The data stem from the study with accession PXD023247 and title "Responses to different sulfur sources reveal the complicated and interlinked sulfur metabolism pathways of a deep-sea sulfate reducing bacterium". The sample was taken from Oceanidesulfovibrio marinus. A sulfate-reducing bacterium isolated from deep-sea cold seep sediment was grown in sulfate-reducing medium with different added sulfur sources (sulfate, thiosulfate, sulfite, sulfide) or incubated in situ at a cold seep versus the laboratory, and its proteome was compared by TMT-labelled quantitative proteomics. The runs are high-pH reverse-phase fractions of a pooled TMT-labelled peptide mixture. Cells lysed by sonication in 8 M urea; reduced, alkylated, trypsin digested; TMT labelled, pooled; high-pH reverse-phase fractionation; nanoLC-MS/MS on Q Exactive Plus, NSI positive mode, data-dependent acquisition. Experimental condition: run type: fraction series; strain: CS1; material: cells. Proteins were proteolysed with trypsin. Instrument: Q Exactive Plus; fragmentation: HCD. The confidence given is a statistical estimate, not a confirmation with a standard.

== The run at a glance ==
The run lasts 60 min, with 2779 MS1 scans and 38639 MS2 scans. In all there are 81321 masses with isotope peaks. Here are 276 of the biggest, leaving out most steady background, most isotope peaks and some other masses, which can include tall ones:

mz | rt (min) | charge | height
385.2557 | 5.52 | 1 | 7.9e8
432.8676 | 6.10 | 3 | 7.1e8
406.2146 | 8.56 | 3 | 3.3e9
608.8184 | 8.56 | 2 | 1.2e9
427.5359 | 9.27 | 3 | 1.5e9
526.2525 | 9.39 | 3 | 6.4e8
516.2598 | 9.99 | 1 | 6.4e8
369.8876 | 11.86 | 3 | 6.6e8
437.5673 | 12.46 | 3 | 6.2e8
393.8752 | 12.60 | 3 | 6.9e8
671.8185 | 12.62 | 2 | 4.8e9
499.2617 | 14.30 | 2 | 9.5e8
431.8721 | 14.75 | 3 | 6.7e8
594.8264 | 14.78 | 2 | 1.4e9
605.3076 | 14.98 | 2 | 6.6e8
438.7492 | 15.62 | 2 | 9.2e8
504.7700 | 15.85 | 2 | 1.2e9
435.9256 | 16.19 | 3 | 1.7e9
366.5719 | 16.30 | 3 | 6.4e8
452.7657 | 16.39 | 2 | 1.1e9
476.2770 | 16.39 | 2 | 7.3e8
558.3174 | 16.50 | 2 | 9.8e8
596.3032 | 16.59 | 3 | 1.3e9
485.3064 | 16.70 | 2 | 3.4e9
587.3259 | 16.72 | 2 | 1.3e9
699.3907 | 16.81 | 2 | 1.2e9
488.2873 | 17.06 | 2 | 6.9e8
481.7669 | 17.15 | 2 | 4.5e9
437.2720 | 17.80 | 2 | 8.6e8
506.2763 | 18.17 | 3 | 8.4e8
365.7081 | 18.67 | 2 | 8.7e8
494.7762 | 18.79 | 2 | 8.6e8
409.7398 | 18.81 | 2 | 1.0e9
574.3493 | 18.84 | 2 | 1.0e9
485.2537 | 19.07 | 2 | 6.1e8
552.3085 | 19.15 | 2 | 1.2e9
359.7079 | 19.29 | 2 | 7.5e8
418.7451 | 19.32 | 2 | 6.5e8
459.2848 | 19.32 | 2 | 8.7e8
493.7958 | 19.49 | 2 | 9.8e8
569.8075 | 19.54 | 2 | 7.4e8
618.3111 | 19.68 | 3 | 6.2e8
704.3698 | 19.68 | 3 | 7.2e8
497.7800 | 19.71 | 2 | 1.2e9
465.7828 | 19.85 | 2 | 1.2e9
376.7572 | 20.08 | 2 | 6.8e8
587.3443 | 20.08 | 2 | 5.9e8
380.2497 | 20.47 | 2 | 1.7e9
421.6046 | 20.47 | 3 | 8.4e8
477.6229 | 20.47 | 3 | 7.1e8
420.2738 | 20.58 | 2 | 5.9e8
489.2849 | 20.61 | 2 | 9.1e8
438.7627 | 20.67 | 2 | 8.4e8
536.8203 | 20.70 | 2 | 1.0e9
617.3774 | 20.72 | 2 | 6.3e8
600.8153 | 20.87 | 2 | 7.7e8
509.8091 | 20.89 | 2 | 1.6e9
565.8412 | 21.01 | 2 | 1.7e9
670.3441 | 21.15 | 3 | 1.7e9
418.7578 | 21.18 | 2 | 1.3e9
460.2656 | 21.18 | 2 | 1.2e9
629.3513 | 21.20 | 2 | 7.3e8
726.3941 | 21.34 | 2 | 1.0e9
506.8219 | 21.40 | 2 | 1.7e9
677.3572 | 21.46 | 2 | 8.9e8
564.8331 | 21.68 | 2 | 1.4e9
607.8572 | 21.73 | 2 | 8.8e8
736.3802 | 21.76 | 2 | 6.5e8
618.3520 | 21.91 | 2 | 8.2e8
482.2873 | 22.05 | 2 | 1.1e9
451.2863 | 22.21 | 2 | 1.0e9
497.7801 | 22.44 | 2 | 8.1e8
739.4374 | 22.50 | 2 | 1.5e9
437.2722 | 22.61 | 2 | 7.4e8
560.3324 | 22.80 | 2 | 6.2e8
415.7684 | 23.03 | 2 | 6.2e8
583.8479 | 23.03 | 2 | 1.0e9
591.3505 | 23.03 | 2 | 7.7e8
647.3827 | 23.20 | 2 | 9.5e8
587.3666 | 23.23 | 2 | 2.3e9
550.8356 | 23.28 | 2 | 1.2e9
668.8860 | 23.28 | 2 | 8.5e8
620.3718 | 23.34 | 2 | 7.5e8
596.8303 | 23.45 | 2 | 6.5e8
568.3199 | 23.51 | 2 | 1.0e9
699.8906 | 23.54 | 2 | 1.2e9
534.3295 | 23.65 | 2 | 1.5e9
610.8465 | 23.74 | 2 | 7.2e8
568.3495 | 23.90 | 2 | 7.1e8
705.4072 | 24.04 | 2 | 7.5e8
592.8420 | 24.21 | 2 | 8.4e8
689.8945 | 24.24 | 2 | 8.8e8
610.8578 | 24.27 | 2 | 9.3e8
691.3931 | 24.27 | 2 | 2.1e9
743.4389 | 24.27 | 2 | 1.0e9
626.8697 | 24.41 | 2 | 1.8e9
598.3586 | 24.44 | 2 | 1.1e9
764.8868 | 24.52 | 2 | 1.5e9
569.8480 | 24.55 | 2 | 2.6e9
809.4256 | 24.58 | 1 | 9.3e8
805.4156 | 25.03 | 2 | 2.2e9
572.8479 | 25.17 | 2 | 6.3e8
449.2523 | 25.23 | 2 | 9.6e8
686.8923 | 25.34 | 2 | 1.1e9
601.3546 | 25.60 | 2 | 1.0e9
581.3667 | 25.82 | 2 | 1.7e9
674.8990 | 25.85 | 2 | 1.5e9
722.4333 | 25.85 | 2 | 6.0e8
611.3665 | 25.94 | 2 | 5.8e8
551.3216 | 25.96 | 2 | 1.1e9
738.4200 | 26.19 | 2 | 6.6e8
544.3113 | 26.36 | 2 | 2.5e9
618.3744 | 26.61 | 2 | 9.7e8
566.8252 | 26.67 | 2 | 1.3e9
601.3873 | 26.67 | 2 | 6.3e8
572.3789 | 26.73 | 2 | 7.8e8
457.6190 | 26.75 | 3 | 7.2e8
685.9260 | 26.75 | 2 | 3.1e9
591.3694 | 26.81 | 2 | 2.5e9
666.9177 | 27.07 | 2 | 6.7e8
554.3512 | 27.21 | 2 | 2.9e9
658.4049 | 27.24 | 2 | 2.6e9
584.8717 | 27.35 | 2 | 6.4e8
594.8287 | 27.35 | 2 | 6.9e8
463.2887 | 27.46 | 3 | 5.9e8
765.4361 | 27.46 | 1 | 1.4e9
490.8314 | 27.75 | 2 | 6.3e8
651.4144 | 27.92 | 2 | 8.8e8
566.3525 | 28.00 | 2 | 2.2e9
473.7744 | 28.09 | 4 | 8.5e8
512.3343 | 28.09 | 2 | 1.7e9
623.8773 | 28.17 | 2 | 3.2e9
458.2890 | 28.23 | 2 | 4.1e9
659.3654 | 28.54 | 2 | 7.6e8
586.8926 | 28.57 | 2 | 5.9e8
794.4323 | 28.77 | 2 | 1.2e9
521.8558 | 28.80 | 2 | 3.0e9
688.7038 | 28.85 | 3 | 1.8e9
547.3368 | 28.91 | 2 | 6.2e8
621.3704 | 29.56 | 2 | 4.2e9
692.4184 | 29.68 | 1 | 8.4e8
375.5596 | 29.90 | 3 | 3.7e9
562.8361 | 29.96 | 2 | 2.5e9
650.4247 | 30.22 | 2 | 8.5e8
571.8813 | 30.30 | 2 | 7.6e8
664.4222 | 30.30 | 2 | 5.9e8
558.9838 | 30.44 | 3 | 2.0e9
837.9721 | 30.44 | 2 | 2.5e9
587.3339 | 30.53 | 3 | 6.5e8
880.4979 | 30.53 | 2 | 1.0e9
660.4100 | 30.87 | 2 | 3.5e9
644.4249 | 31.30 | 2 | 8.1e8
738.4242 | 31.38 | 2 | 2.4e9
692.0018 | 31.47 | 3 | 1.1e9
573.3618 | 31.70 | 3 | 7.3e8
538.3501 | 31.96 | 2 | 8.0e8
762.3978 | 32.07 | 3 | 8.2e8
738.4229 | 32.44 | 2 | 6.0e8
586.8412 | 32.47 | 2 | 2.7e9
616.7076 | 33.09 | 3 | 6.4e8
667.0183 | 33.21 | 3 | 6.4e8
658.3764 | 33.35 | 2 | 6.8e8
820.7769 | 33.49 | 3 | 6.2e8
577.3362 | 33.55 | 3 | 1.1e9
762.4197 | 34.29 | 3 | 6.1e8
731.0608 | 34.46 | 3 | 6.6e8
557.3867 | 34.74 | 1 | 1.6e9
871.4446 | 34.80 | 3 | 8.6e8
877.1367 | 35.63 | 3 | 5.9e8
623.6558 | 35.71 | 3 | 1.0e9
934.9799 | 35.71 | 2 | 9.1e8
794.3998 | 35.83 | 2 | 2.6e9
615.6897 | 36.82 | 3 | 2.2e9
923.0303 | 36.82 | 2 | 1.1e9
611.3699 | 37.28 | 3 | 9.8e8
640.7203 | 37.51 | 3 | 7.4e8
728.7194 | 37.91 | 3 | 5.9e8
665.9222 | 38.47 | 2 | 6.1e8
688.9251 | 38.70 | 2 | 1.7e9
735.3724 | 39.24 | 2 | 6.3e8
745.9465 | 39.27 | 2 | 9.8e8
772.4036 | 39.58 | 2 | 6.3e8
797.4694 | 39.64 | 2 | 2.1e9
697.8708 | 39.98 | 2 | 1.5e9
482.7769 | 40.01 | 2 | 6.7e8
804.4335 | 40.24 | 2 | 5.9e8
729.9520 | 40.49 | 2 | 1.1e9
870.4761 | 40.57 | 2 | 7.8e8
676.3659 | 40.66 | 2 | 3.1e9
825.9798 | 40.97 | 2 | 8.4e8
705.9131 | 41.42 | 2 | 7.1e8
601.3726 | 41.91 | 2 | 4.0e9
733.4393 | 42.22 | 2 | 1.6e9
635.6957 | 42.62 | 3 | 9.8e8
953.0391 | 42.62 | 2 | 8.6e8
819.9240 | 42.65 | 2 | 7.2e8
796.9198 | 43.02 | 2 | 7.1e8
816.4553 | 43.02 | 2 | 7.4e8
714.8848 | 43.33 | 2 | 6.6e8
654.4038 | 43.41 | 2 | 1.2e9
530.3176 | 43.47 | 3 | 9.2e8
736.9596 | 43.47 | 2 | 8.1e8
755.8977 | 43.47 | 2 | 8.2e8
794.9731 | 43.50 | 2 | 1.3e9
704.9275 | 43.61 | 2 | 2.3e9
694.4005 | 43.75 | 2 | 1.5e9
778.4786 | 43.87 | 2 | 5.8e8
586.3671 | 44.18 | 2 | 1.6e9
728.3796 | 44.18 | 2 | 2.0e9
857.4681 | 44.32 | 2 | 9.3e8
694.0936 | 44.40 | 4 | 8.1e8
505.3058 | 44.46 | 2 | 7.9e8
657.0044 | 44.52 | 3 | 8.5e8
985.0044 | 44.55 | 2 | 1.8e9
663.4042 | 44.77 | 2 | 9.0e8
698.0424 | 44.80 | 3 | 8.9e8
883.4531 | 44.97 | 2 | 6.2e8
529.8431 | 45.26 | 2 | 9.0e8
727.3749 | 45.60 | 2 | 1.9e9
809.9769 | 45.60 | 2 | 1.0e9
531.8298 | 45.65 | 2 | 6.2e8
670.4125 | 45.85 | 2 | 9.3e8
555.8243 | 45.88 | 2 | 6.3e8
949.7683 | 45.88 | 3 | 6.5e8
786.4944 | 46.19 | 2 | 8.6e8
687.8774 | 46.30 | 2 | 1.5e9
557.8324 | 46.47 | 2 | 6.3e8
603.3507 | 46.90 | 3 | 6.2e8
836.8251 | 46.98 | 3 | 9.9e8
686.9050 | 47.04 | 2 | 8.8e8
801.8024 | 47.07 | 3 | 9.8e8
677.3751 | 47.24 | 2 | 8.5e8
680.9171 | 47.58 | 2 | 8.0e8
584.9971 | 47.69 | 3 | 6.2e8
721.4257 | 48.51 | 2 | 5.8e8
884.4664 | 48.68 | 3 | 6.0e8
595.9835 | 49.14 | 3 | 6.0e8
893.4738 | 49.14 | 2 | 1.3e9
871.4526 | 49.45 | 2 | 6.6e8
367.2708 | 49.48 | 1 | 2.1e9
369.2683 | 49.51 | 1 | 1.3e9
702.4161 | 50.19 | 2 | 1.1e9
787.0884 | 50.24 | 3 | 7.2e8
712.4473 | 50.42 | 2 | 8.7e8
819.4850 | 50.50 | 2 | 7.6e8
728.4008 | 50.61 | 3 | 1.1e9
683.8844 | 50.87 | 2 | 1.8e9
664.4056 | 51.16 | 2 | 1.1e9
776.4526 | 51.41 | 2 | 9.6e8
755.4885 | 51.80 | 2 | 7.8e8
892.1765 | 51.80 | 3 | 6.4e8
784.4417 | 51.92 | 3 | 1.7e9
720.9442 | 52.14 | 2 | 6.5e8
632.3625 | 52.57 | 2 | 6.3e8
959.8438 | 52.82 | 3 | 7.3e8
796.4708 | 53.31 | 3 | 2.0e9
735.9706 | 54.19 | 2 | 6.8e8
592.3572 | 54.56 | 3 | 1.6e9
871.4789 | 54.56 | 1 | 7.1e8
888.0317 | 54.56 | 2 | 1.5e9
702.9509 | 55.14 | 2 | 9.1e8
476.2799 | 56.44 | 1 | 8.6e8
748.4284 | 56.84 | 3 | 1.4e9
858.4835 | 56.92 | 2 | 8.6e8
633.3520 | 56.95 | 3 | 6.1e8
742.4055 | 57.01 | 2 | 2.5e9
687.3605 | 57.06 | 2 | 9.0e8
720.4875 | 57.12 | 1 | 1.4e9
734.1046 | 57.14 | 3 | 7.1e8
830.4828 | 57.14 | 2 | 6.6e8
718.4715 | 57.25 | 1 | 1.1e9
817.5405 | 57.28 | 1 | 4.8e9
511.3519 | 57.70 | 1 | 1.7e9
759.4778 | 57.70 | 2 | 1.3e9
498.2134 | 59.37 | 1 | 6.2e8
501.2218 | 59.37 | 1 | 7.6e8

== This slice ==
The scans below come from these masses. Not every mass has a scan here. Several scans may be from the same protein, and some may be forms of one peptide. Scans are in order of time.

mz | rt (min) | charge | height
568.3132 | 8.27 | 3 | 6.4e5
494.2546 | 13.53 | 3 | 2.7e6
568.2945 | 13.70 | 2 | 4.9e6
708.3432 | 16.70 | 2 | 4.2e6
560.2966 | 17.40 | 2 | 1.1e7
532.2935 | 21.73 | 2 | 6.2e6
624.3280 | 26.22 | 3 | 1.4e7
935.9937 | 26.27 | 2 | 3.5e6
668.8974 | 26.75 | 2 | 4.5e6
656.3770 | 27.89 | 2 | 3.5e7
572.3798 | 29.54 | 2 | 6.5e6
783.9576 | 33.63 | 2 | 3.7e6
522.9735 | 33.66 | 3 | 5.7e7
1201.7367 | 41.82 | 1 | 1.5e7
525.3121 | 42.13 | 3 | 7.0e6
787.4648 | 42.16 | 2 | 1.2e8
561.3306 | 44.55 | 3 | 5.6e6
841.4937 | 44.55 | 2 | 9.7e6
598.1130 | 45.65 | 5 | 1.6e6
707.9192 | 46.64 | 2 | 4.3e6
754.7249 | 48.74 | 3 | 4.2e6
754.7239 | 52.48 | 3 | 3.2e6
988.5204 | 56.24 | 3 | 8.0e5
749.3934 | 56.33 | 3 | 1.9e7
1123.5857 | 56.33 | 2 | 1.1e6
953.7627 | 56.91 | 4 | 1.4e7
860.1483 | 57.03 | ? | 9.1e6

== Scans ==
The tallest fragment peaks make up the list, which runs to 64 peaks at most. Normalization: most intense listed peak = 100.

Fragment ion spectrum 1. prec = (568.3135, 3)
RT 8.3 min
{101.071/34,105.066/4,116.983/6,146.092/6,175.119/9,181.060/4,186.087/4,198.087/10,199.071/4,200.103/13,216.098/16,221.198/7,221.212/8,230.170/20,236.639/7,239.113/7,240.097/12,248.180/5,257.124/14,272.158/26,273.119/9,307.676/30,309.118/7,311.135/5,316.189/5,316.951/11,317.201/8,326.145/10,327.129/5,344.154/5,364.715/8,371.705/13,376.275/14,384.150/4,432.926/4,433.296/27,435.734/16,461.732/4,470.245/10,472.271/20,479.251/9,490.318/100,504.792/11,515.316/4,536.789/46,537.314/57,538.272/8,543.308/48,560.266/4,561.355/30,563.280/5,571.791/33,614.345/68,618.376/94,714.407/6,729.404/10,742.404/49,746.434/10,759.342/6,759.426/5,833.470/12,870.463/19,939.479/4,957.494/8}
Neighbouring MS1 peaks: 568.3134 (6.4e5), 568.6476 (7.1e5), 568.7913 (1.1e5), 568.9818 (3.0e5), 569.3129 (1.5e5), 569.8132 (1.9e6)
Call: [TMT6plex]-NQAAQQSQGAGGK[TMT6plex]
Estimated confidence: firm, 99%
Peak identities: {"imm. Q": 101.07, "int. QG": 186.09, "int. QS-H2O": 198.09, "int. QA": 200.10, "int. QS": 216.10, "intact tag": 230.17, "int. QQ": 257.12, "int. SQG": 273.12, "int. QQS-H2O": 326.15, "int. QQS": 344.15, "y1": 376.28, "y2": 433.30, "b2": 472.27, "y3": 490.32, "a3": 515.32, "b3": 543.31, "y4": 561.36, "b4": 614.35, "y5": 618.38, "a5": 714.41, "y6-NH3": 729.40, "b5": 742.40, "y6": 746.43, "y7": 833.47, "b6": 870.46, "b7-H2O": 939.48, "b7": 957.49}

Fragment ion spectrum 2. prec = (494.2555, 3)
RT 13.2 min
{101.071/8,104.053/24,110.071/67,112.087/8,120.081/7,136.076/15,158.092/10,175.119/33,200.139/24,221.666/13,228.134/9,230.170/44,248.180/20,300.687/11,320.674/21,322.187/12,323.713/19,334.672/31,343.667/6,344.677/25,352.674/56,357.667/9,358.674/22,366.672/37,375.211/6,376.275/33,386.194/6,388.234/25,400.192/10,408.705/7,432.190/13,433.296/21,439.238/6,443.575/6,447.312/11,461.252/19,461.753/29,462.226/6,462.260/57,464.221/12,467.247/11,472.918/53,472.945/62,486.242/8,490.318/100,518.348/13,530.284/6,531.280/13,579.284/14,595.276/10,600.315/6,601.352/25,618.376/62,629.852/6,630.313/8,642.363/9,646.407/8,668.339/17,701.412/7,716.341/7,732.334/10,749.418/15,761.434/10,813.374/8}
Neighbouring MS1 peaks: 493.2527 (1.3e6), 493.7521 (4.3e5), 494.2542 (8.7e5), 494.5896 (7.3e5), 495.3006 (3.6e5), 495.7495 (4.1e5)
Call: [TMT6plex]-M[Oxidation]MSHMQGGK[TMT6plex]
Estimated confidence: fair, 80%
Alternatives: [TMT6plex]-MM[Oxidation]SHMQGGK[TMT6plex], speculative, 20%
Same sequence; the site is what is uncertain.
Peak identities, assuming the first: {"imm. Q": 101.07, "imm. M": 104.05, "imm. H": 110.07, "intact tag": 230.17, "b4-H2O(2+)": 357.67, "b4(2+)": 366.67, "y5(2+)": 375.21, "y1": 376.28, "b5(2+)": 432.19, "y2": 433.30, "p-CH4SO(3+)": 472.92, "y3": 490.32, "b3-CH4SO": 531.28, "b3": 595.28, "y4-NH3": 601.35, "y4": 618.38, "b4-CH4SO": 668.34, "b4": 732.33, "y5": 749.42}

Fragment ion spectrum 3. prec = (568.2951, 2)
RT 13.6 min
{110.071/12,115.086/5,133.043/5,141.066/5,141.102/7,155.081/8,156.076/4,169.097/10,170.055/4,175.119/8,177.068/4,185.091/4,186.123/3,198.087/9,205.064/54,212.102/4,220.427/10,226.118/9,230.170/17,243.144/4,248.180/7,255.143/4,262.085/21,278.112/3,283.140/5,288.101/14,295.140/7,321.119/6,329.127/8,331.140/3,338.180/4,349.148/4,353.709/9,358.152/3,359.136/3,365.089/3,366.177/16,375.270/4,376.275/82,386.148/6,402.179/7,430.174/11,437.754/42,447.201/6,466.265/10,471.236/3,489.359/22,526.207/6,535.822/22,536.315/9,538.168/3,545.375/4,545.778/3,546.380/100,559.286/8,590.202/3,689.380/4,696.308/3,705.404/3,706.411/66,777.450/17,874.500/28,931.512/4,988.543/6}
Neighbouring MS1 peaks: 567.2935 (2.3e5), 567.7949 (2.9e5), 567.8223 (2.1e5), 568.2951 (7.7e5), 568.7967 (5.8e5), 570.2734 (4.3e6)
Call: M[Oxidation]GGPAC[Carbamidomethyl]GIK[TMT6plex]
Estimated confidence: firm, 99%
Peak identities: {"imm. C(cam)": 133.04, "b2-CH4SO": 141.07, "int. PA-CO": 141.10, "int. GP": 155.08, "int. PA": 169.10, "a2": 177.07, "b3-CH4SO": 198.09, "b2": 205.06, "int. GGP": 212.10, "int. GPA": 226.12, "intact tag": 230.17, "b3": 262.09, "int. GGPA": 283.14, "b4-CH4SO": 295.14, "int. PAC[Carbamidomethyl]": 329.13, "a4": 331.14, "y4(2+)": 353.71, "b4": 359.14, "b5-CH4SO": 366.18, "y1": 376.28, "int. GPAC[Carbamidomethyl]": 386.15, "a5": 402.18, "b5": 430.17, "y6(2+)": 437.75, "y7(2+)": 466.27, "y2": 489.36, "b6-CH4SO": 526.21, "y3": 546.38, "p-H2O(2+)": 559.29, "b6": 590.20, "y4-NH3": 689.38, "b8-CH4SO": 696.31, "y4": 706.41, "y5": 777.45, "y6": 874.50, "y8": 988.54}

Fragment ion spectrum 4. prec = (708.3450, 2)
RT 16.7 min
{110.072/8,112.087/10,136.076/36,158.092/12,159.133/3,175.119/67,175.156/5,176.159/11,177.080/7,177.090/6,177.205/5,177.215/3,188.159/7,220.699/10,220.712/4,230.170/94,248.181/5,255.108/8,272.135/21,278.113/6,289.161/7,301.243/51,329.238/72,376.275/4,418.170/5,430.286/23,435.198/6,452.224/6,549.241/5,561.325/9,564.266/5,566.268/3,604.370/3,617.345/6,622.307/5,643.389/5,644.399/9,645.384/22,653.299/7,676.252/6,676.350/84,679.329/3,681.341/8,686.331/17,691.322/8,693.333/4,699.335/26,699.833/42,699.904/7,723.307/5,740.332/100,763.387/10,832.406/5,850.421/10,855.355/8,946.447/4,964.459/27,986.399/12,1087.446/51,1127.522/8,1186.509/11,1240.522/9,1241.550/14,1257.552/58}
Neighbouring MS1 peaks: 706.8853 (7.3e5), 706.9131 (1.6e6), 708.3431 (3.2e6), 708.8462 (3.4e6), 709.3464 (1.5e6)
Call: [TMT6plex]-VTMDSSNYNR
Estimated confidence: firm, 99%
Peak identities: {"imm. R-NH3": 112.09, "imm. Y": 136.08, "y1-NH3": 158.09, "y1": 175.12, "intact tag": 230.17, "y2-NH3": 272.14, "int. NY": 278.11, "y2": 289.16, "a1": 301.24, "b1": 329.24, "b2": 430.29, "y3-NH3": 435.20, "y3": 452.22, "y4-NH3": 549.24, "b3": 561.33, "y4": 566.27, "y5": 653.30, "b4": 676.35, "p-H2O(2+)": 699.34, "p-NH3(2+)": 699.83, "y6-NH3": 723.31, "y6": 740.33, "b5": 763.39, "b6-H2O": 832.41, "b6": 850.42, "y7": 855.36, "b7-H2O": 946.45, "b7": 964.46, "y8": 986.40, "y9": 1087.45, "b8": 1127.52}

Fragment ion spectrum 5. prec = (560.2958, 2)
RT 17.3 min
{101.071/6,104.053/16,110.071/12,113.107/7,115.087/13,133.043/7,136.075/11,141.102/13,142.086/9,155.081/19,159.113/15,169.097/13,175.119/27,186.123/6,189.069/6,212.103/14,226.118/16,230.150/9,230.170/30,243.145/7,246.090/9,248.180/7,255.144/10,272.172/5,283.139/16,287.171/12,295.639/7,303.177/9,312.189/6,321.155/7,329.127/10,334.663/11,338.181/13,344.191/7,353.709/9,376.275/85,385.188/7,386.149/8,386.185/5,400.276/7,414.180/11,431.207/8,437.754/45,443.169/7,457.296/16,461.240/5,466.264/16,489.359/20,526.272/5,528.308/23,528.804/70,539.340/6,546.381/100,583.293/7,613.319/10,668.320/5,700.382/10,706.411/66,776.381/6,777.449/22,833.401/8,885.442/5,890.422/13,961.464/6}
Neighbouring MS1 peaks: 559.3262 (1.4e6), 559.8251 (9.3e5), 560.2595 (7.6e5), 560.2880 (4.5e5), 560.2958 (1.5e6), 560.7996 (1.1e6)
Relative to scan 3, the neutral mass is about 16.00 Da lighter. The peaks in common include that scan's y1, y2, y3, y4, y4(2+), y5, y6(2+) and y7(2+). Shifted by that mass: scan 3's b2 to 189.07, b3 to 246.09, b5 to 414.18.
Call: MGGPAC[Carbamidomethyl]GIK[TMT6plex]
Estimated confidence: firm, 99%
Peak identities: {"imm. M": 104.05, "imm. C(cam)": 133.04, "int. PA-CO": 141.10, "int. GP": 155.08, "int. PA": 169.10, "b2": 189.07, "int. GGP": 212.10, "int. GPA": 226.12, "intact tag": 230.17, "b3": 246.09, "int. GGPA": 283.14, "int. PAC[Carbamidomethyl]": 329.13, "y4(2+)": 353.71, "y1": 376.28, "int. GPAC[Carbamidomethyl]": 386.15, "a5": 386.19, "b5": 414.18, "y6(2+)": 437.75, "y7(2+)": 466.26, "y2": 489.36, "y3": 546.38, "y4": 706.41, "y5": 777.45}

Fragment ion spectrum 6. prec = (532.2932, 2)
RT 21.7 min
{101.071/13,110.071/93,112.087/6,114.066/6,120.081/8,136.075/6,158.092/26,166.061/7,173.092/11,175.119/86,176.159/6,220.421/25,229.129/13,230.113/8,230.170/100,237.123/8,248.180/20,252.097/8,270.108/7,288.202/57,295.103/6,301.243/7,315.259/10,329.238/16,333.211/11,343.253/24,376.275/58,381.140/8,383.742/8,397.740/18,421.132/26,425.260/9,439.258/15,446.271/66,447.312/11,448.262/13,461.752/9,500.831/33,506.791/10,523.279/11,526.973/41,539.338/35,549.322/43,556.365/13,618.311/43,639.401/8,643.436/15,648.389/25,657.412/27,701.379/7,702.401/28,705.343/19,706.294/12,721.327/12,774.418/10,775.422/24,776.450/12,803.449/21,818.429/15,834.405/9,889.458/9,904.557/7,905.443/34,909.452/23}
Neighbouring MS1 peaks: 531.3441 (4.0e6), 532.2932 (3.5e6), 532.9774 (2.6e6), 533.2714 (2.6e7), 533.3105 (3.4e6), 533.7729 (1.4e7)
Call: [TMT6plex]-IC[Carbamidomethyl]DSLAR
Estimated confidence: tentative, 45%
Peak identities: {"imm. R-NH3": 112.09, "y1-NH3": 158.09, "y1": 175.12, "y2-NH3": 229.13, "intact tag": 230.17, "a1": 315.26, "b1": 343.25, "y4": 446.27, "b3": 618.31, "b4": 705.34, "y6": 721.33, "b5": 818.43, "b6": 889.46}

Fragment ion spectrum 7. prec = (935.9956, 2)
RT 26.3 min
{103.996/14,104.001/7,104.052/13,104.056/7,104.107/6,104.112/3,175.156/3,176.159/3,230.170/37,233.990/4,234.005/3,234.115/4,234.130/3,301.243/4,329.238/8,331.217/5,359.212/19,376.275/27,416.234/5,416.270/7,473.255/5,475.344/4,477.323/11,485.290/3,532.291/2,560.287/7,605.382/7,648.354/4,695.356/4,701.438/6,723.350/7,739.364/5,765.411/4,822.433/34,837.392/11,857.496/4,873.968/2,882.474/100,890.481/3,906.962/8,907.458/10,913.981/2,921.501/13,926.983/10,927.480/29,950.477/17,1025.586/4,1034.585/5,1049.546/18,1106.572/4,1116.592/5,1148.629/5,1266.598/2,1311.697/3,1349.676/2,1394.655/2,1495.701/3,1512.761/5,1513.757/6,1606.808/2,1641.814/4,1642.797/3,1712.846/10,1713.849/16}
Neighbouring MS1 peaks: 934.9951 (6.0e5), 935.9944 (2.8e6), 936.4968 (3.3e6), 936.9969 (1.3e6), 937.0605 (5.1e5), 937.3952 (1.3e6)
Call: [TMT6plex]-EGGSYNLVGC[Carbamidomethyl]QTK[TMT6plex]
Estimated confidence: firm, 99%
Peak identities: {"intact tag": 230.17, "a1": 331.22, "b1": 359.21, "y1": 376.28, "b2": 416.23, "b3": 473.26, "y2": 477.32, "a4": 532.29, "b4": 560.29, "y3": 605.38, "a5": 695.36, "b5": 723.35, "y4": 765.41, "y5": 822.43, "b6": 837.39, "y6": 921.50, "p-H2O(2+)": 926.98, "p-NH3(2+)": 927.48, "b7": 950.48, "y7": 1034.59, "b8": 1049.55, "b9": 1106.57, "y8": 1148.63, "b10": 1266.60, "y9": 1311.70, "b11": 1394.66, "b12": 1495.70, "y12": 1512.76, "y12 13C": 1513.76}

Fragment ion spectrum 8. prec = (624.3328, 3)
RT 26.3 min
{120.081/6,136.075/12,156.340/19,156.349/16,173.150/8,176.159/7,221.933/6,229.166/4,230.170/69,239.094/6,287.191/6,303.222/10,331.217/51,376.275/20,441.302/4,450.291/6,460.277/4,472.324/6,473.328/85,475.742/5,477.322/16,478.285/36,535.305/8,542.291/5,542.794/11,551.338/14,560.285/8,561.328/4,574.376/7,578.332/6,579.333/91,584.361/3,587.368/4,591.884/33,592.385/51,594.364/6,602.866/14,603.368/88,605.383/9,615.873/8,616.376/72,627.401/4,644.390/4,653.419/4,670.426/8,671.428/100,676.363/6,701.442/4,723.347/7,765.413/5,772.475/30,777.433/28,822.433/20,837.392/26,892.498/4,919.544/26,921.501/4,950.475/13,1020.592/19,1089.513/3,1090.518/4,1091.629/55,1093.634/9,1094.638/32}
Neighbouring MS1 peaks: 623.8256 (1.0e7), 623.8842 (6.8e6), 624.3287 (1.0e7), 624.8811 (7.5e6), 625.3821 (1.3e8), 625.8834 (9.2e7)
The same neutral mass as scan 7, in a different charge state and at about the same time. Recurring here: scan 7's b6, b7, y1, y2, y3, y4, y5 and y6.
Call: [TMT6plex]-EGGSYNLVGC[Carbamidomethyl]QTK[TMT6plex]
Estimated confidence: firm, 99%
Peak identities: {"imm. Y": 136.08, "intact tag": 230.17, "a1": 331.22, "y1": 376.28, "y2": 477.32, "b4": 560.29, "y3-H2O": 587.37, "y3": 605.38, "b5": 723.35, "y4": 765.41, "y5": 822.43, "b6": 837.39, "y6": 921.50, "b7": 950.48}

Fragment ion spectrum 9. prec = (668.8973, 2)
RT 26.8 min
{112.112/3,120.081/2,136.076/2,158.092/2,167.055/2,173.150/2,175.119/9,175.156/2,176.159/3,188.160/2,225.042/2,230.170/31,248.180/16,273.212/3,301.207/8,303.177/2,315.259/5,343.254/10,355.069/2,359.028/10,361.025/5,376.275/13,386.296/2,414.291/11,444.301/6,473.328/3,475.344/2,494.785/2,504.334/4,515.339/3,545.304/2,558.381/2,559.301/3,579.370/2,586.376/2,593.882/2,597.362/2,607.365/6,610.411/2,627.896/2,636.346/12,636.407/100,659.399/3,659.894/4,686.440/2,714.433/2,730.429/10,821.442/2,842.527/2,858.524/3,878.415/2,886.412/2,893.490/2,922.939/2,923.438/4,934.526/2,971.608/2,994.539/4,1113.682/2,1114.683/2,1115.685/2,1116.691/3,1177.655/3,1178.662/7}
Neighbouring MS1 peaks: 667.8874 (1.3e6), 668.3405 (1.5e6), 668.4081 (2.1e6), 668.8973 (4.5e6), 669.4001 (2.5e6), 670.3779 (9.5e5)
Call: [TMT6plex]-LTYPEQK[TMT6plex]
Estimated confidence: firm, 98%
Peak identities: {"imm. Y": 136.08, "intact tag": 230.17, "a1": 315.26, "b1": 343.25, "y1": 376.28, "b2": 444.30, "y2": 504.33, "a3": 579.37, "b3": 607.37, "p-H2O(2+)": 659.89, "y4": 730.43, "y5": 893.49, "y6": 994.54}

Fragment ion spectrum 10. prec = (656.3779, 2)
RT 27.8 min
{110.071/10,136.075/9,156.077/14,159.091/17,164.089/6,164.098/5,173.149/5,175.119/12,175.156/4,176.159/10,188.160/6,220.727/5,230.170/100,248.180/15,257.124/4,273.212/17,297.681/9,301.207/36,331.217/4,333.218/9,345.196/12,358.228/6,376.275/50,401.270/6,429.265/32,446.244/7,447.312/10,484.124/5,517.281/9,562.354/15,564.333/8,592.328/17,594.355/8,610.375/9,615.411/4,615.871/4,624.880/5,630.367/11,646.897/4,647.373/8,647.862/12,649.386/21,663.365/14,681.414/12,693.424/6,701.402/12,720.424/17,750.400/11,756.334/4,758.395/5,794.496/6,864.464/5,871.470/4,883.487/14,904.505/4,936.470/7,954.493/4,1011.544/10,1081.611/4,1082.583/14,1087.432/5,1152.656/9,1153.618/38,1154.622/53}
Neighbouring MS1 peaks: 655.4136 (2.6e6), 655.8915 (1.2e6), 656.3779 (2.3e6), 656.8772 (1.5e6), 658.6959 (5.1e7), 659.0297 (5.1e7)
Call: [TMT6plex]-AQYASWK[TMT6plex]
Estimated confidence: firm, 99%
Peak identities: {"imm. Y": 136.08, "imm. W": 159.09, "intact tag": 230.17, "a1": 273.21, "b1": 301.21, "y1": 376.28, "a2": 401.27, "b2": 429.27, "y2": 562.35, "a3": 564.33, "b3": 592.33, "p-H2O(2+)": 647.37, "p-NH3(2+)": 647.86, "y3": 649.39, "b4": 663.37, "y4": 720.42, "b5": 750.40, "y5": 883.49, "b6": 936.47, "y6": 1011.54}

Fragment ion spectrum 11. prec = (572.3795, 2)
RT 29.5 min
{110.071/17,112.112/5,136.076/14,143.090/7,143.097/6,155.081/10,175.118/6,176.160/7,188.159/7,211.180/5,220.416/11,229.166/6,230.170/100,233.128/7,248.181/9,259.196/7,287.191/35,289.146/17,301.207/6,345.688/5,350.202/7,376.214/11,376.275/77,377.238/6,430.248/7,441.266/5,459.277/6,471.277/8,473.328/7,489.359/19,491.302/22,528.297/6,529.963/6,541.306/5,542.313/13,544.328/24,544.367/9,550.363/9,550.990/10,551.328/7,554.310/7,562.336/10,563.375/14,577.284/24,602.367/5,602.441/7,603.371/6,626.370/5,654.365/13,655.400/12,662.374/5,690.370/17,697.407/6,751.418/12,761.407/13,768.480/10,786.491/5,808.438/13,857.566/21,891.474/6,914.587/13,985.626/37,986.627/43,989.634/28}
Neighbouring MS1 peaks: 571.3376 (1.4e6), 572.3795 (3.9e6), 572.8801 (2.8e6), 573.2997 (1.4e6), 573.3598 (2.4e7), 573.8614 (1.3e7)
Call: [TMT6plex]-GPGTILK[TMT6plex]
Estimated confidence: good, 95%
Peak identities: {"intact tag": 230.17, "a1": 259.20, "b1": 287.19, "y1": 376.28, "b3": 441.27, "y2": 489.36, "b4": 542.31, "p-H2O(2+)": 563.38, "y3": 602.44, "b5": 655.40, "b6": 768.48, "y6": 857.57}

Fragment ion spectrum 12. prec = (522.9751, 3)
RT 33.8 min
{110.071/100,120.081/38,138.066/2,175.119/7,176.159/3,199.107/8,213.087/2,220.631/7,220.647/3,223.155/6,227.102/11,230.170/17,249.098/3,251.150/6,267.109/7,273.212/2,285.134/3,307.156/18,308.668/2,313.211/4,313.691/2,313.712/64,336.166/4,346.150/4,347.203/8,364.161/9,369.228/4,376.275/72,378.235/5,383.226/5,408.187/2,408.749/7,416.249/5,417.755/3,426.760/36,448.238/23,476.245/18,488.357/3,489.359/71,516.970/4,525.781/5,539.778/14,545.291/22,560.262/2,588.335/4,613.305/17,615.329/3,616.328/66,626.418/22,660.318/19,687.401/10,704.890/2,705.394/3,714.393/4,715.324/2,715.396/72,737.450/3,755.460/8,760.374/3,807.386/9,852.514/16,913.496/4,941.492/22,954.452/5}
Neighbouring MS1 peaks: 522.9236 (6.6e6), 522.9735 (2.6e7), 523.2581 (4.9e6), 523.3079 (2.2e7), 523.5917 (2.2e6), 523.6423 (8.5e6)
Call: [TMT6plex]-WEAVPEHLK[TMT6plex]
Estimated confidence: firm, 99%
Peak identities: {"imm. H": 110.07, "int. PE-CO": 199.11, "int. HL-CO": 223.16, "int. PE": 227.10, "intact tag": 230.17, "int. EH-H2O": 249.10, "int. HL": 251.15, "int. EH": 267.11, "y3(2+)": 313.71, "int. PEH-H2O": 346.15, "int. PEH": 364.16, "y4-H2O(2+)": 369.23, "y1": 376.28, "y4(2+)": 378.24, "b1": 416.25, "y5-H2O(2+)": 417.76, "y5(2+)": 426.76, "y2": 489.36, "p-H2O(3+)": 516.97, "b7(2+)": 539.78, "b2": 545.29, "a3": 588.34, "b3": 616.33, "y3": 626.42, "a4": 687.40, "b4": 715.40, "y4-H2O": 737.45, "y4": 755.46, "y5": 852.51, "a6": 913.50, "b6": 941.49}

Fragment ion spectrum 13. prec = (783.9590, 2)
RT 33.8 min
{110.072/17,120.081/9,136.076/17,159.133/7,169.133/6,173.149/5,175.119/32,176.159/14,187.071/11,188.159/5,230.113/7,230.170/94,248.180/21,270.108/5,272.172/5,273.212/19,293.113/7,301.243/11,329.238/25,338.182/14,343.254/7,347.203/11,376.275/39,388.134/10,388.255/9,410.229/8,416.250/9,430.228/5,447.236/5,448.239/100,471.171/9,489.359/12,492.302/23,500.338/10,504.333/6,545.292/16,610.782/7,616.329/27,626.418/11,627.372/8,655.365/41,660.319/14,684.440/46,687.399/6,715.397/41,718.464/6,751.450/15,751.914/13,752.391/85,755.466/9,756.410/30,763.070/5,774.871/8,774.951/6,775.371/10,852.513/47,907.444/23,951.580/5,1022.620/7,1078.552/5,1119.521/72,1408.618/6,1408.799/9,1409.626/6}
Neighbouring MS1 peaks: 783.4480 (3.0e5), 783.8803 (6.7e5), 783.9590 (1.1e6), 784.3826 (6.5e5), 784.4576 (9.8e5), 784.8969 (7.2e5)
Same neutral mass as scan 12, in a different charge state and at about the same time. The peaks in common include scan 12's b2, b3, b4, y1, y2, y3, y4 and y5.
Call: [TMT6plex]-WEAVPEHLK[TMT6plex]
Estimated confidence: firm, 99%
Peak identities: {"imm. H": 110.07, "intact tag": 230.17, "y1": 376.28, "a1": 388.26, "b1": 416.25, "y2": 489.36, "b2": 545.29, "b3": 616.33, "y3": 626.42, "a4": 687.40, "b4": 715.40, "y4": 755.47, "p-H2O(2+)": 774.95, "y5": 852.51, "y6": 951.58, "y7": 1022.62, "b7": 1078.55}

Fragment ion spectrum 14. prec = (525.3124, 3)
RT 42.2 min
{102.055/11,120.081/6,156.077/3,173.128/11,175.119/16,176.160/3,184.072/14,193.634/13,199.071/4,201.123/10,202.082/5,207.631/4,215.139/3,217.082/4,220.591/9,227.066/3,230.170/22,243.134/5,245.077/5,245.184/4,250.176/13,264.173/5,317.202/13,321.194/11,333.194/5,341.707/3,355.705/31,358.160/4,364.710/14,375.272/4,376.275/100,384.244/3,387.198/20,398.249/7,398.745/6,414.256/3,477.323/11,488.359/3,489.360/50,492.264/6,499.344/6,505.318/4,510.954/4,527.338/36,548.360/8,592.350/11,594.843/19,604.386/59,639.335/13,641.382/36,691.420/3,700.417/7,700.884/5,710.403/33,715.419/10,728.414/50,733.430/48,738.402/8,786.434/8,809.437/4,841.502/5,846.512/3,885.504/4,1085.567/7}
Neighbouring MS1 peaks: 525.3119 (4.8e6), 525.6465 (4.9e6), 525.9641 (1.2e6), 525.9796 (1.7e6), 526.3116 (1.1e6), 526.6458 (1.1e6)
Call: [TMT6plex]-SPINSLEDLK[TMT6plex]
Estimated confidence: firm, 99%
Peak identities: {"imm. E": 102.06, "int. SL-CO": 173.13, "int. NS-H2O": 184.07, "int. SL": 201.12, "int. NS": 202.08, "int. LE-CO": 215.14, "int. ED-CO": 217.08, "int. ED-H2O": 227.07, "intact tag": 230.17, "int. LE": 243.13, "int. ED": 245.08, "y2(2+)": 245.18, "b1": 317.20, "int. LED": 358.16, "y1": 376.28, "b2": 414.26, "y2": 489.36, "a3": 499.34, "b3": 527.34, "y3": 604.39, "b4": 641.38, "a5": 700.42, "b5-H2O": 710.40, "y4-H2O": 715.42, "b5": 728.41, "y4": 733.43, "b6": 841.50, "y5": 846.51, "b8": 1085.57}

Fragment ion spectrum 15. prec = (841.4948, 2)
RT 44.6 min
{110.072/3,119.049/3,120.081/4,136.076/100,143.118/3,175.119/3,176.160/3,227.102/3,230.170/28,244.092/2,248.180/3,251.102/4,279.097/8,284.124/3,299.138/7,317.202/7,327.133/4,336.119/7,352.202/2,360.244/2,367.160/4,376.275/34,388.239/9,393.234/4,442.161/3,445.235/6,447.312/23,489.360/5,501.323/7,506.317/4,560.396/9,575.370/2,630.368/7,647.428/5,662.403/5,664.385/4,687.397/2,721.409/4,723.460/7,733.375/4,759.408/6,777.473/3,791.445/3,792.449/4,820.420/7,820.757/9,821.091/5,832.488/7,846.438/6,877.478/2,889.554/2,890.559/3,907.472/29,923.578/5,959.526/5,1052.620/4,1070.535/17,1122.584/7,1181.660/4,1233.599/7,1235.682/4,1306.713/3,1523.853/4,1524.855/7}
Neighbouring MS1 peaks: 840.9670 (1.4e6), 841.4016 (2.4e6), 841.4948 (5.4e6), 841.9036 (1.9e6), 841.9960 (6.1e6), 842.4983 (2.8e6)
Call: [TMT6plex]-SALEESLYLAK[TMT6plex]
Estimated confidence: firm, 99%
Peak identities: {"imm. Y": 136.08, "intact tag": 230.17, "b1": 317.20, "a2": 360.24, "y1": 376.28, "b2": 388.24, "y2": 447.31, "b3": 501.32, "y3": 560.40, "b4": 630.37, "y4": 723.46, "b5": 759.41, "p-H2O(2+)": 832.49, "b6": 846.44, "y6": 923.58, "b7": 959.53, "y7": 1052.62, "b8": 1122.58, "y8": 1181.66, "b9": 1235.68, "b10": 1306.71}

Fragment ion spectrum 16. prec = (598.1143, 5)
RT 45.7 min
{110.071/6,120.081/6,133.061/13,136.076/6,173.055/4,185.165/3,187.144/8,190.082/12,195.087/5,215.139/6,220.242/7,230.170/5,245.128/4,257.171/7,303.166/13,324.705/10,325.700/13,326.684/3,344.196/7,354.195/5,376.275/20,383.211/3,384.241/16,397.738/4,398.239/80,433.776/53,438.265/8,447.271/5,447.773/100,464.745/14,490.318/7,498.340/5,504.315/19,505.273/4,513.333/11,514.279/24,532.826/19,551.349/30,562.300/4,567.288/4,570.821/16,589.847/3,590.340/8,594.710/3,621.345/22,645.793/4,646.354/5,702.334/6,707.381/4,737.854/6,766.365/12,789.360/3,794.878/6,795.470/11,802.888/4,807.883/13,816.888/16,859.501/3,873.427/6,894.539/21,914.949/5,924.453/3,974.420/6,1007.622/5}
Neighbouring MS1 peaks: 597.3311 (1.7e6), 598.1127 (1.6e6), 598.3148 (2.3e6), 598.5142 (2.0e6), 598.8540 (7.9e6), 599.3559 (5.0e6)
Call: [TMT6plex]-EWEDTDREIAGTLTLVYDHHK[TMT6plex]
Estimated confidence: firm, 99%
Peak identities: {"imm. H": 110.07, "imm. Y": 136.08, "intact tag": 230.17, "y2(2+)": 257.17, "y3(2+)": 325.70, "y1": 376.28, "y4(2+)": 383.21, "y5(2+)": 464.75, "y6-H2O(2+)": 505.27, "y2": 513.33, "y6(2+)": 514.28, "y7(2+)": 570.82, "p-NH3(5+)": 594.71, "y8(2+)": 621.35, "b8(2+)": 645.79, "b9(2+)": 702.33, "b10(2+)": 737.85, "b11(2+)": 766.37, "b4": 789.36, "b12-H2O(2+)": 807.88, "b12(2+)": 816.89, "b13(2+)": 873.43, "b14-H2O(2+)": 914.95}

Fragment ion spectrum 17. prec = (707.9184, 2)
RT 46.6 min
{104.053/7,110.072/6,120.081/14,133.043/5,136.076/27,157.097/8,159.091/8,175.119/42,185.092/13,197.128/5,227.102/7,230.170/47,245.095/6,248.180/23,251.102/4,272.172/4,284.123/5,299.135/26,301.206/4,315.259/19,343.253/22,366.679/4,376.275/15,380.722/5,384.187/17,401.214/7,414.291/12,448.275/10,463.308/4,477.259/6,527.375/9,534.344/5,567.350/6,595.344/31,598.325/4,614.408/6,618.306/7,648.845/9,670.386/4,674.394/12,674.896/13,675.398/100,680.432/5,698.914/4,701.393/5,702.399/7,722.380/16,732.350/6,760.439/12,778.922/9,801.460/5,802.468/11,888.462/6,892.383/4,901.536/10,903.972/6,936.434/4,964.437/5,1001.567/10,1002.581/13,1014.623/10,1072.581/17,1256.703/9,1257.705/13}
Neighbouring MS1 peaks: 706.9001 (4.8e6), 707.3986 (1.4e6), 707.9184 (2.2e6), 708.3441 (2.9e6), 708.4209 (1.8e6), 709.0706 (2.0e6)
Call: [TMT6plex]-IALSMGVLPER
Estimated confidence: firm, 99%
Peak identities: {"imm. M": 104.05, "y1": 175.12, "intact tag": 230.17, "a1": 315.26, "b1": 343.25, "y3-NH3": 384.19, "y3": 401.21, "b2": 414.29, "b3": 527.38, "b4": 614.41, "y6": 670.39, "p-H2O(2+)": 698.91, "b6": 802.47, "y8": 888.46, "b7": 901.54, "b8": 1014.62, "y10": 1072.58}

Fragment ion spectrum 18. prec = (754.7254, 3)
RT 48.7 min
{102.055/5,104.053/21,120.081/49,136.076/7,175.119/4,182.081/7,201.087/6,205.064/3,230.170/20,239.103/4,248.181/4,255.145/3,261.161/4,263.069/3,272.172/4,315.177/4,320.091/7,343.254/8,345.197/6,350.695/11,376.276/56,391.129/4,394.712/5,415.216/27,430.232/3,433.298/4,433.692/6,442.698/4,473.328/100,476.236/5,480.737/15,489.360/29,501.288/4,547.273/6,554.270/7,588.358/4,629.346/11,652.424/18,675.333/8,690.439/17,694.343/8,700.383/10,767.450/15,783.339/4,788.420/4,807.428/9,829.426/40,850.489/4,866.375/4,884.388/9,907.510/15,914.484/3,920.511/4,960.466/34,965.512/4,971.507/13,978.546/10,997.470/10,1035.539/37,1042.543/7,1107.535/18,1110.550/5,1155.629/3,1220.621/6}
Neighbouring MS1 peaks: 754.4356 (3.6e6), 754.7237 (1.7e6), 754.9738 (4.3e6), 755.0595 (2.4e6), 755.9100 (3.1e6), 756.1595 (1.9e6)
Call: [TMT6plex]-AEAQAEMFLAGM[Oxidation]DYIK[TMT6plex]
Estimated confidence: firm, 99%
Peak identities: {"imm. E": 102.06, "imm. M": 104.05, "imm. F": 120.08, "imm. Y": 136.08, "int. EA": 201.09, "int. GM[Oxidation]": 205.06, "intact tag": 230.17, "int. FL": 261.16, "int. M[Oxidation]D": 263.07, "int. GM[Oxidation]D": 320.09, "y1": 376.28, "int. AGM[Oxidation]D": 391.13, "y2": 489.36, "b3": 501.29, "b4": 629.35, "y3": 652.42, "b5": 700.38, "y4": 767.45, "b6": 829.43, "y5-CH4SO": 850.49, "y6-CH4SO": 907.51, "y5": 914.48, "b7": 960.47, "y6": 971.51, "y7-CH4SO": 978.55, "y7": 1042.54, "b8": 1107.54, "y8": 1155.63, "b9": 1220.62}

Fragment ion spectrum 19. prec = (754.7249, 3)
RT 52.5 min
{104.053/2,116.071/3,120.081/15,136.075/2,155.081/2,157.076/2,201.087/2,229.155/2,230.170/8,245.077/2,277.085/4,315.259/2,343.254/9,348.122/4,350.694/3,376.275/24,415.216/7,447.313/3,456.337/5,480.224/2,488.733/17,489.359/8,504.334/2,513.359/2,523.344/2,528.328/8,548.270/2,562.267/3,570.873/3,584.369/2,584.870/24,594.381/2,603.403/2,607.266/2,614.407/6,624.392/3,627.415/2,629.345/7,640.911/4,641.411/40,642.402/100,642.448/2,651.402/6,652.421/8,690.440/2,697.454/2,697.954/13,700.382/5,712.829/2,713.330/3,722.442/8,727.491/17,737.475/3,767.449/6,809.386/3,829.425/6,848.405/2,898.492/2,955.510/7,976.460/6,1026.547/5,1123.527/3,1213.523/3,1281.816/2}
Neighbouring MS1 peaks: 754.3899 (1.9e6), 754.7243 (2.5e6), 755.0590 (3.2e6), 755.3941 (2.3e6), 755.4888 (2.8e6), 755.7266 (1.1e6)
Same precursor as scan 18, but 4 min later. A modification may sit on another residue here, which would move the fragments between the two sites. Recurring here: scan 18's b4, b5, b6, y1, y2, y3 and y4.
Call: [TMT6plex]-AEAQAEM[Oxidation]FLAGMDYIK[TMT6plex]
Estimated confidence: firm, 99%
Peak identities: {"imm. M": 104.05, "imm. F": 120.08, "imm. Y": 136.08, "intact tag": 230.17, "int. AEM[Oxidation]": 348.12, "y1": 376.28, "y2": 489.36, "b4": 629.35, "y3": 652.42, "b5": 700.38, "y4": 767.45, "b6": 829.43, "y5": 898.49, "y6": 955.51, "b7": 976.46, "y7": 1026.55, "b8": 1123.53}

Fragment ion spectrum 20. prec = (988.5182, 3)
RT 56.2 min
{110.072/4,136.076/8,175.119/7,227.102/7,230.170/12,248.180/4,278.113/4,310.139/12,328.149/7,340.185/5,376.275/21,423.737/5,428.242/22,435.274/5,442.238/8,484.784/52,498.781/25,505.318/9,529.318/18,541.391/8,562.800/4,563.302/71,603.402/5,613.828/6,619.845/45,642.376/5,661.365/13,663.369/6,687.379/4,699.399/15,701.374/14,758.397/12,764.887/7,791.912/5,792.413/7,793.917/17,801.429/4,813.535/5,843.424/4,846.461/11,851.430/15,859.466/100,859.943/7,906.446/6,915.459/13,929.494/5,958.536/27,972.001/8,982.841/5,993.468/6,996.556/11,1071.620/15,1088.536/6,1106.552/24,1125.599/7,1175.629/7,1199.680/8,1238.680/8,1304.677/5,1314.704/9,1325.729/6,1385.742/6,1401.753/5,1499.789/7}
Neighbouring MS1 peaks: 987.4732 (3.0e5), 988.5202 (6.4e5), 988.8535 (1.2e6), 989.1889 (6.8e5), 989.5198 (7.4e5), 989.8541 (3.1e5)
Call: [TMT6plex]-IANGDM[Oxidation]VIELYNADQLVPTPELFR
Estimated confidence: good, 90%
Peak identities: {"imm. Y": 136.08, "y1": 175.12, "intact tag": 230.17, "int. TPE-H2O": 310.14, "int. TPE": 328.15, "int. PEL": 340.19, "y3": 435.27, "y5": 661.37, "y7": 859.47, "y8": 958.54, "p-NH3(3+)": 982.84, "y9": 1071.62, "y10": 1199.68, "y11": 1314.70, "y12": 1385.74, "y13": 1499.79}

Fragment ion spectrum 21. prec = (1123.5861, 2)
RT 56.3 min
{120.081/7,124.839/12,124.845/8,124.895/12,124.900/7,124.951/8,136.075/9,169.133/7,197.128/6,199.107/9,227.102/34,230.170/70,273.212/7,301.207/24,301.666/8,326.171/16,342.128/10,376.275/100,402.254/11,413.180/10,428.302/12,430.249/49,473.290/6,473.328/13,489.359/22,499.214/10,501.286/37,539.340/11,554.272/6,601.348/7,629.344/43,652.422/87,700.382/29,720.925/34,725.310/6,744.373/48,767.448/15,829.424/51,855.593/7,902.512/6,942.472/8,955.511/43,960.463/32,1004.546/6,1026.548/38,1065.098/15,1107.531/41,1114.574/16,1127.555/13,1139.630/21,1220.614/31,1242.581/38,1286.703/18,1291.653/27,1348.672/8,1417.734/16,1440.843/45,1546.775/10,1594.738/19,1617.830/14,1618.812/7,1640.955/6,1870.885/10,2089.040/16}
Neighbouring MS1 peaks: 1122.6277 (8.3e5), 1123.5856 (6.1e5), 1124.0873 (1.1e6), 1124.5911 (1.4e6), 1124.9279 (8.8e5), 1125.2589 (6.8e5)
Relative to scan 19, the neutral mass is about 16.00 Da lighter. Recurring here: that scan's b5, b6, y1, y2, y3, y4, y6 and y7. Moved by the same mass: that scan's b7 to 960.46, b8 to 1107.53.
Call: [TMT6plex]-AEAQAEMFLAGMDYIK[TMT6plex]
Estimated confidence: firm, 99%
Peak identities: {"imm. F": 120.08, "imm. Y": 136.08, "intact tag": 230.17, "a1": 273.21, "b1": 301.21, "y1": 376.28, "a2": 402.25, "b2": 430.25, "a3": 473.29, "y2": 489.36, "b3": 501.29, "a4": 601.35, "b4": 629.34, "y3": 652.42, "b5": 700.38, "y4": 767.45, "b6": 829.42, "y6": 955.51, "b7": 960.46, "y7": 1026.55, "b8": 1107.53, "p-H2O(2+)": 1114.57, "y8": 1139.63, "b9": 1220.61, "y9": 1286.70, "b10": 1291.65, "b11": 1348.67, "y10": 1417.73, "y11": 1546.78, "b13": 1594.74, "y12": 1617.83, "b15": 1870.89}

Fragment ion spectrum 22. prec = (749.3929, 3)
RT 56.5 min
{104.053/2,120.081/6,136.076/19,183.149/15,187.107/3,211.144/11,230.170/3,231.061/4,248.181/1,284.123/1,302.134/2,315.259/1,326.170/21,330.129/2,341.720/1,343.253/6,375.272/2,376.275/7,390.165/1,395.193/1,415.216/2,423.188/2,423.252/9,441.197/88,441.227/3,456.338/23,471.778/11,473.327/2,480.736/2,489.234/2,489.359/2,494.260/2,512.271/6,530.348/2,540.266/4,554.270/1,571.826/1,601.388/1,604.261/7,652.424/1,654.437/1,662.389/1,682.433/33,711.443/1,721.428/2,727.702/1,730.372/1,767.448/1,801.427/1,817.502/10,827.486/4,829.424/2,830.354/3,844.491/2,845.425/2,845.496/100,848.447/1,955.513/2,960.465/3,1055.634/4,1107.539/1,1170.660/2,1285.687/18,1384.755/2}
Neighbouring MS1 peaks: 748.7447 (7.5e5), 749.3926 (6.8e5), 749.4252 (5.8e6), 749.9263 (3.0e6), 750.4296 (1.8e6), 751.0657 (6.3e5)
Same neutral mass as scan 21, in a different charge state and at about the same time. Shared peaks include that scan's b6, b7, b8, y1, y2, y3, y4 and y6.
Call: [TMT6plex]-AEAQAEMFLAGMDYIK[TMT6plex]
Estimated confidence: good, 90%
Peak identities: {"imm. M": 104.05, "imm. F": 120.08, "imm. Y": 136.08, "intact tag": 230.17, "y1": 376.28, "y2": 489.36, "y3": 652.42, "y4": 767.45, "a6": 801.43, "b6": 829.42, "y6": 955.51, "b7": 960.47, "b8": 1107.54}

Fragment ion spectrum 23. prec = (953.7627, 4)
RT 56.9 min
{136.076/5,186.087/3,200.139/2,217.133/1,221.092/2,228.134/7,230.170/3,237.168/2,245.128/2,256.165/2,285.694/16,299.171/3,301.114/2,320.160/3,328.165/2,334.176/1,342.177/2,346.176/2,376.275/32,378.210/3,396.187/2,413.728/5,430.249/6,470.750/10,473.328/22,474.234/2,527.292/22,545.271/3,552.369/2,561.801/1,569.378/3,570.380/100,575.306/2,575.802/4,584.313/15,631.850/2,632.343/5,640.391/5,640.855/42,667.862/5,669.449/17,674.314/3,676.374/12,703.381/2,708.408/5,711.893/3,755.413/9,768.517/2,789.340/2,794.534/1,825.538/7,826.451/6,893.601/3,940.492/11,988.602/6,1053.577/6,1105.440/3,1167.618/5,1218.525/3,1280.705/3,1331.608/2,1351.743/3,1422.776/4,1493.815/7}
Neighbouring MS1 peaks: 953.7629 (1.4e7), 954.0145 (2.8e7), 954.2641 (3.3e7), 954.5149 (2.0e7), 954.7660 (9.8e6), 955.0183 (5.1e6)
Call: [TMT6plex]-AEPLDANLNLAAAPFTQAEDNSDLIYGVVPPK[TMT6plex]
Estimated confidence: firm, 99%
Peak identities: {"imm. Y": 136.08, "int. AN": 186.09, "int. NL-CO": 200.14, "int. PF-CO": 217.13, "int. YG": 221.09, "int. NL": 228.13, "intact tag": 230.17, "y2(2+)": 237.17, "int. PF": 245.13, "int. LAA": 256.17, "y3(2+)": 285.69, "int. ANL": 299.17, "int. DAN": 301.11, "int. YGV": 320.16, "int. PFT-H2O": 328.17, "int. IYG": 334.18, "int. NLN": 342.18, "int. PFT": 346.18, "y1": 376.28, "b2": 430.25, "y2": 473.33, "int. PFTQ": 474.23, "int. PFTQA": 545.27, "y3-H2O": 552.37, "y3": 570.38, "b4": 640.39, "y4": 669.45, "int. PFTQAE": 674.31, "b5": 755.41, "y5": 768.52, "y6": 825.54, "b6": 826.45, "b7": 940.49, "y7": 988.60, "b8": 1053.58, "b9": 1167.62, "b10": 1280.71, "b11": 1351.74, "b12": 1422.78, "b13": 1493.82}

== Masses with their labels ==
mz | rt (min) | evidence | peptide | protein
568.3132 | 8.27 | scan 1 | [TMT6plex]-NQAAQQSQGAGGK[TMT6plex] | Periplasmic heavy metal sensor (A0ABX6NJV0)
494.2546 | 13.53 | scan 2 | [TMT6plex]-M[Oxidation]MSHMQGGK[TMT6plex] (site uncertain) | Periplasmic heavy metal sensor (A0ABX6NJV0)
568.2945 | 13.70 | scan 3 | M[Oxidation]GGPAC[Carbamidomethyl]GIK[TMT6plex] | Periplasmic heavy metal sensor (A0ABX6NJV0)
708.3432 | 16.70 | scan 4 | [TMT6plex]-VTMDSSNYNR | C4-dicarboxylate ABC transporter (A0A6P1ZCY8)
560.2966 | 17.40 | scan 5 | MGGPAC[Carbamidomethyl]GIK[TMT6plex] | Periplasmic heavy metal sensor (A0ABX6NJV0)
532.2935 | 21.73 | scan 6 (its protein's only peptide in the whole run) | [TMT6plex]-IC[Carbamidomethyl]DSLAR (only a guess) | Replication initiator protein A (A0ABX6NDR0), if the peptide is right (rests on one peptide)
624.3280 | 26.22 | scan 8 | [TMT6plex]-EGGSYNLVGC[Carbamidomethyl]QTK[TMT6plex] | trmFO
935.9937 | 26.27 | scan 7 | [TMT6plex]-EGGSYNLVGC[Carbamidomethyl]QTK[TMT6plex] | trmFO
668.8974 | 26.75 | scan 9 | [TMT6plex]-LTYPEQK[TMT6plex] | trmFO
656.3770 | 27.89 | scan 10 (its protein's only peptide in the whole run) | [TMT6plex]-AQYASWK[TMT6plex] | Uncharacterized protein (A0A6P1ZFS1) (rests on one peptide)
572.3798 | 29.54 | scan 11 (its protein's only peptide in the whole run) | [TMT6plex]-GPGTILK[TMT6plex] | Fis family transcriptional regulator (A0A6P1ZC26) (rests on one peptide)
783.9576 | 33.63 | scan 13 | [TMT6plex]-WEAVPEHLK[TMT6plex] | C4-dicarboxylate ABC transporter (A0A6P1ZCY8)
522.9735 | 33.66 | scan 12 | [TMT6plex]-WEAVPEHLK[TMT6plex] | C4-dicarboxylate ABC transporter (A0A6P1ZCY8)
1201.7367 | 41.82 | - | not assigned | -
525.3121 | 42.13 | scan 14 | [TMT6plex]-SPINSLEDLK[TMT6plex] | C4-dicarboxylate ABC transporter (A0A6P1ZCY8)
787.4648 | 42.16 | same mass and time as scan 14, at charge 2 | [TMT6plex]-SPINSLEDLK[TMT6plex] | C4-dicarboxylate ABC transporter (A0A6P1ZCY8)
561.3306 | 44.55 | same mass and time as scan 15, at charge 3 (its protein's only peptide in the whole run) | [TMT6plex]-SALEESLYLAK[TMT6plex] | trxB (rests on one peptide)
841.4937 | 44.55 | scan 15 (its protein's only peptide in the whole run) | [TMT6plex]-SALEESLYLAK[TMT6plex] | trxB (rests on one peptide)
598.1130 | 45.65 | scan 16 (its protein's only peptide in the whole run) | [TMT6plex]-EWEDTDREIAGTLTLVYDHHK[TMT6plex] | nikR (rests on one peptide)
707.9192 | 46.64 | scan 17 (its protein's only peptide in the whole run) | [TMT6plex]-IALSMGVLPER | HesA/MoeB/ThiF family protein (A0ABX6NEK3) (rests on one peptide)
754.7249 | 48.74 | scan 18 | [TMT6plex]-AEAQAEMFLAGM[Oxidation]DYIK[TMT6plex] | Periplasmic heavy metal sensor (A0ABX6NJV0)
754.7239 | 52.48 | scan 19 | [TMT6plex]-AEAQAEM[Oxidation]FLAGMDYIK[TMT6plex] | Periplasmic heavy metal sensor (A0ABX6NJV0)
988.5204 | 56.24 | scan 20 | [TMT6plex]-IANGDM[Oxidation]VIELYNADQLVPTPELFR | C4-dicarboxylate ABC transporter (A0A6P1ZCY8)
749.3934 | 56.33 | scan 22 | [TMT6plex]-AEAQAEMFLAGMDYIK[TMT6plex] | Periplasmic heavy metal sensor (A0ABX6NJV0)
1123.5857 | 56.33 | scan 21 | [TMT6plex]-AEAQAEMFLAGMDYIK[TMT6plex] | Periplasmic heavy metal sensor (A0ABX6NJV0)
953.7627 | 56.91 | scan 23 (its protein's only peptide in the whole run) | [TMT6plex]-AEPLDANLNLAAAPFTQAEDNSDLIYGVVPPK[TMT6plex] | YnbE family lipoprotein (A0ABX6NDG0) (rests on one peptide)
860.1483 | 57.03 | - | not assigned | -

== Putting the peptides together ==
- Scans 1, 2, 3, 5, 18, 19, 21 and 22: 4 peptides of Periplasmic heavy metal sensor (E8L03_18870, A0ABX6NJV0). These scans cover residues 29-41, 98-106, 116-124 and 193-208 of its 225 residues.
- Scans 4, 12, 13, 14 and 20: 4 peptides of C4-dicarboxylate ABC transporter (DQK91_17960, A0A6P1ZCY8). These scans cover residues 63-86, 166-175, 256-264 and 269-278 of its 352 residues.
- Scans 7, 8 and 9: 2 peptides of Methylenetetrahydrofolate--tRNA-(uracil-5-)-methyltransferase TrmFO (trmFO, A0ABX6NER1). These scans cover residues 287-306 of its 458 residues.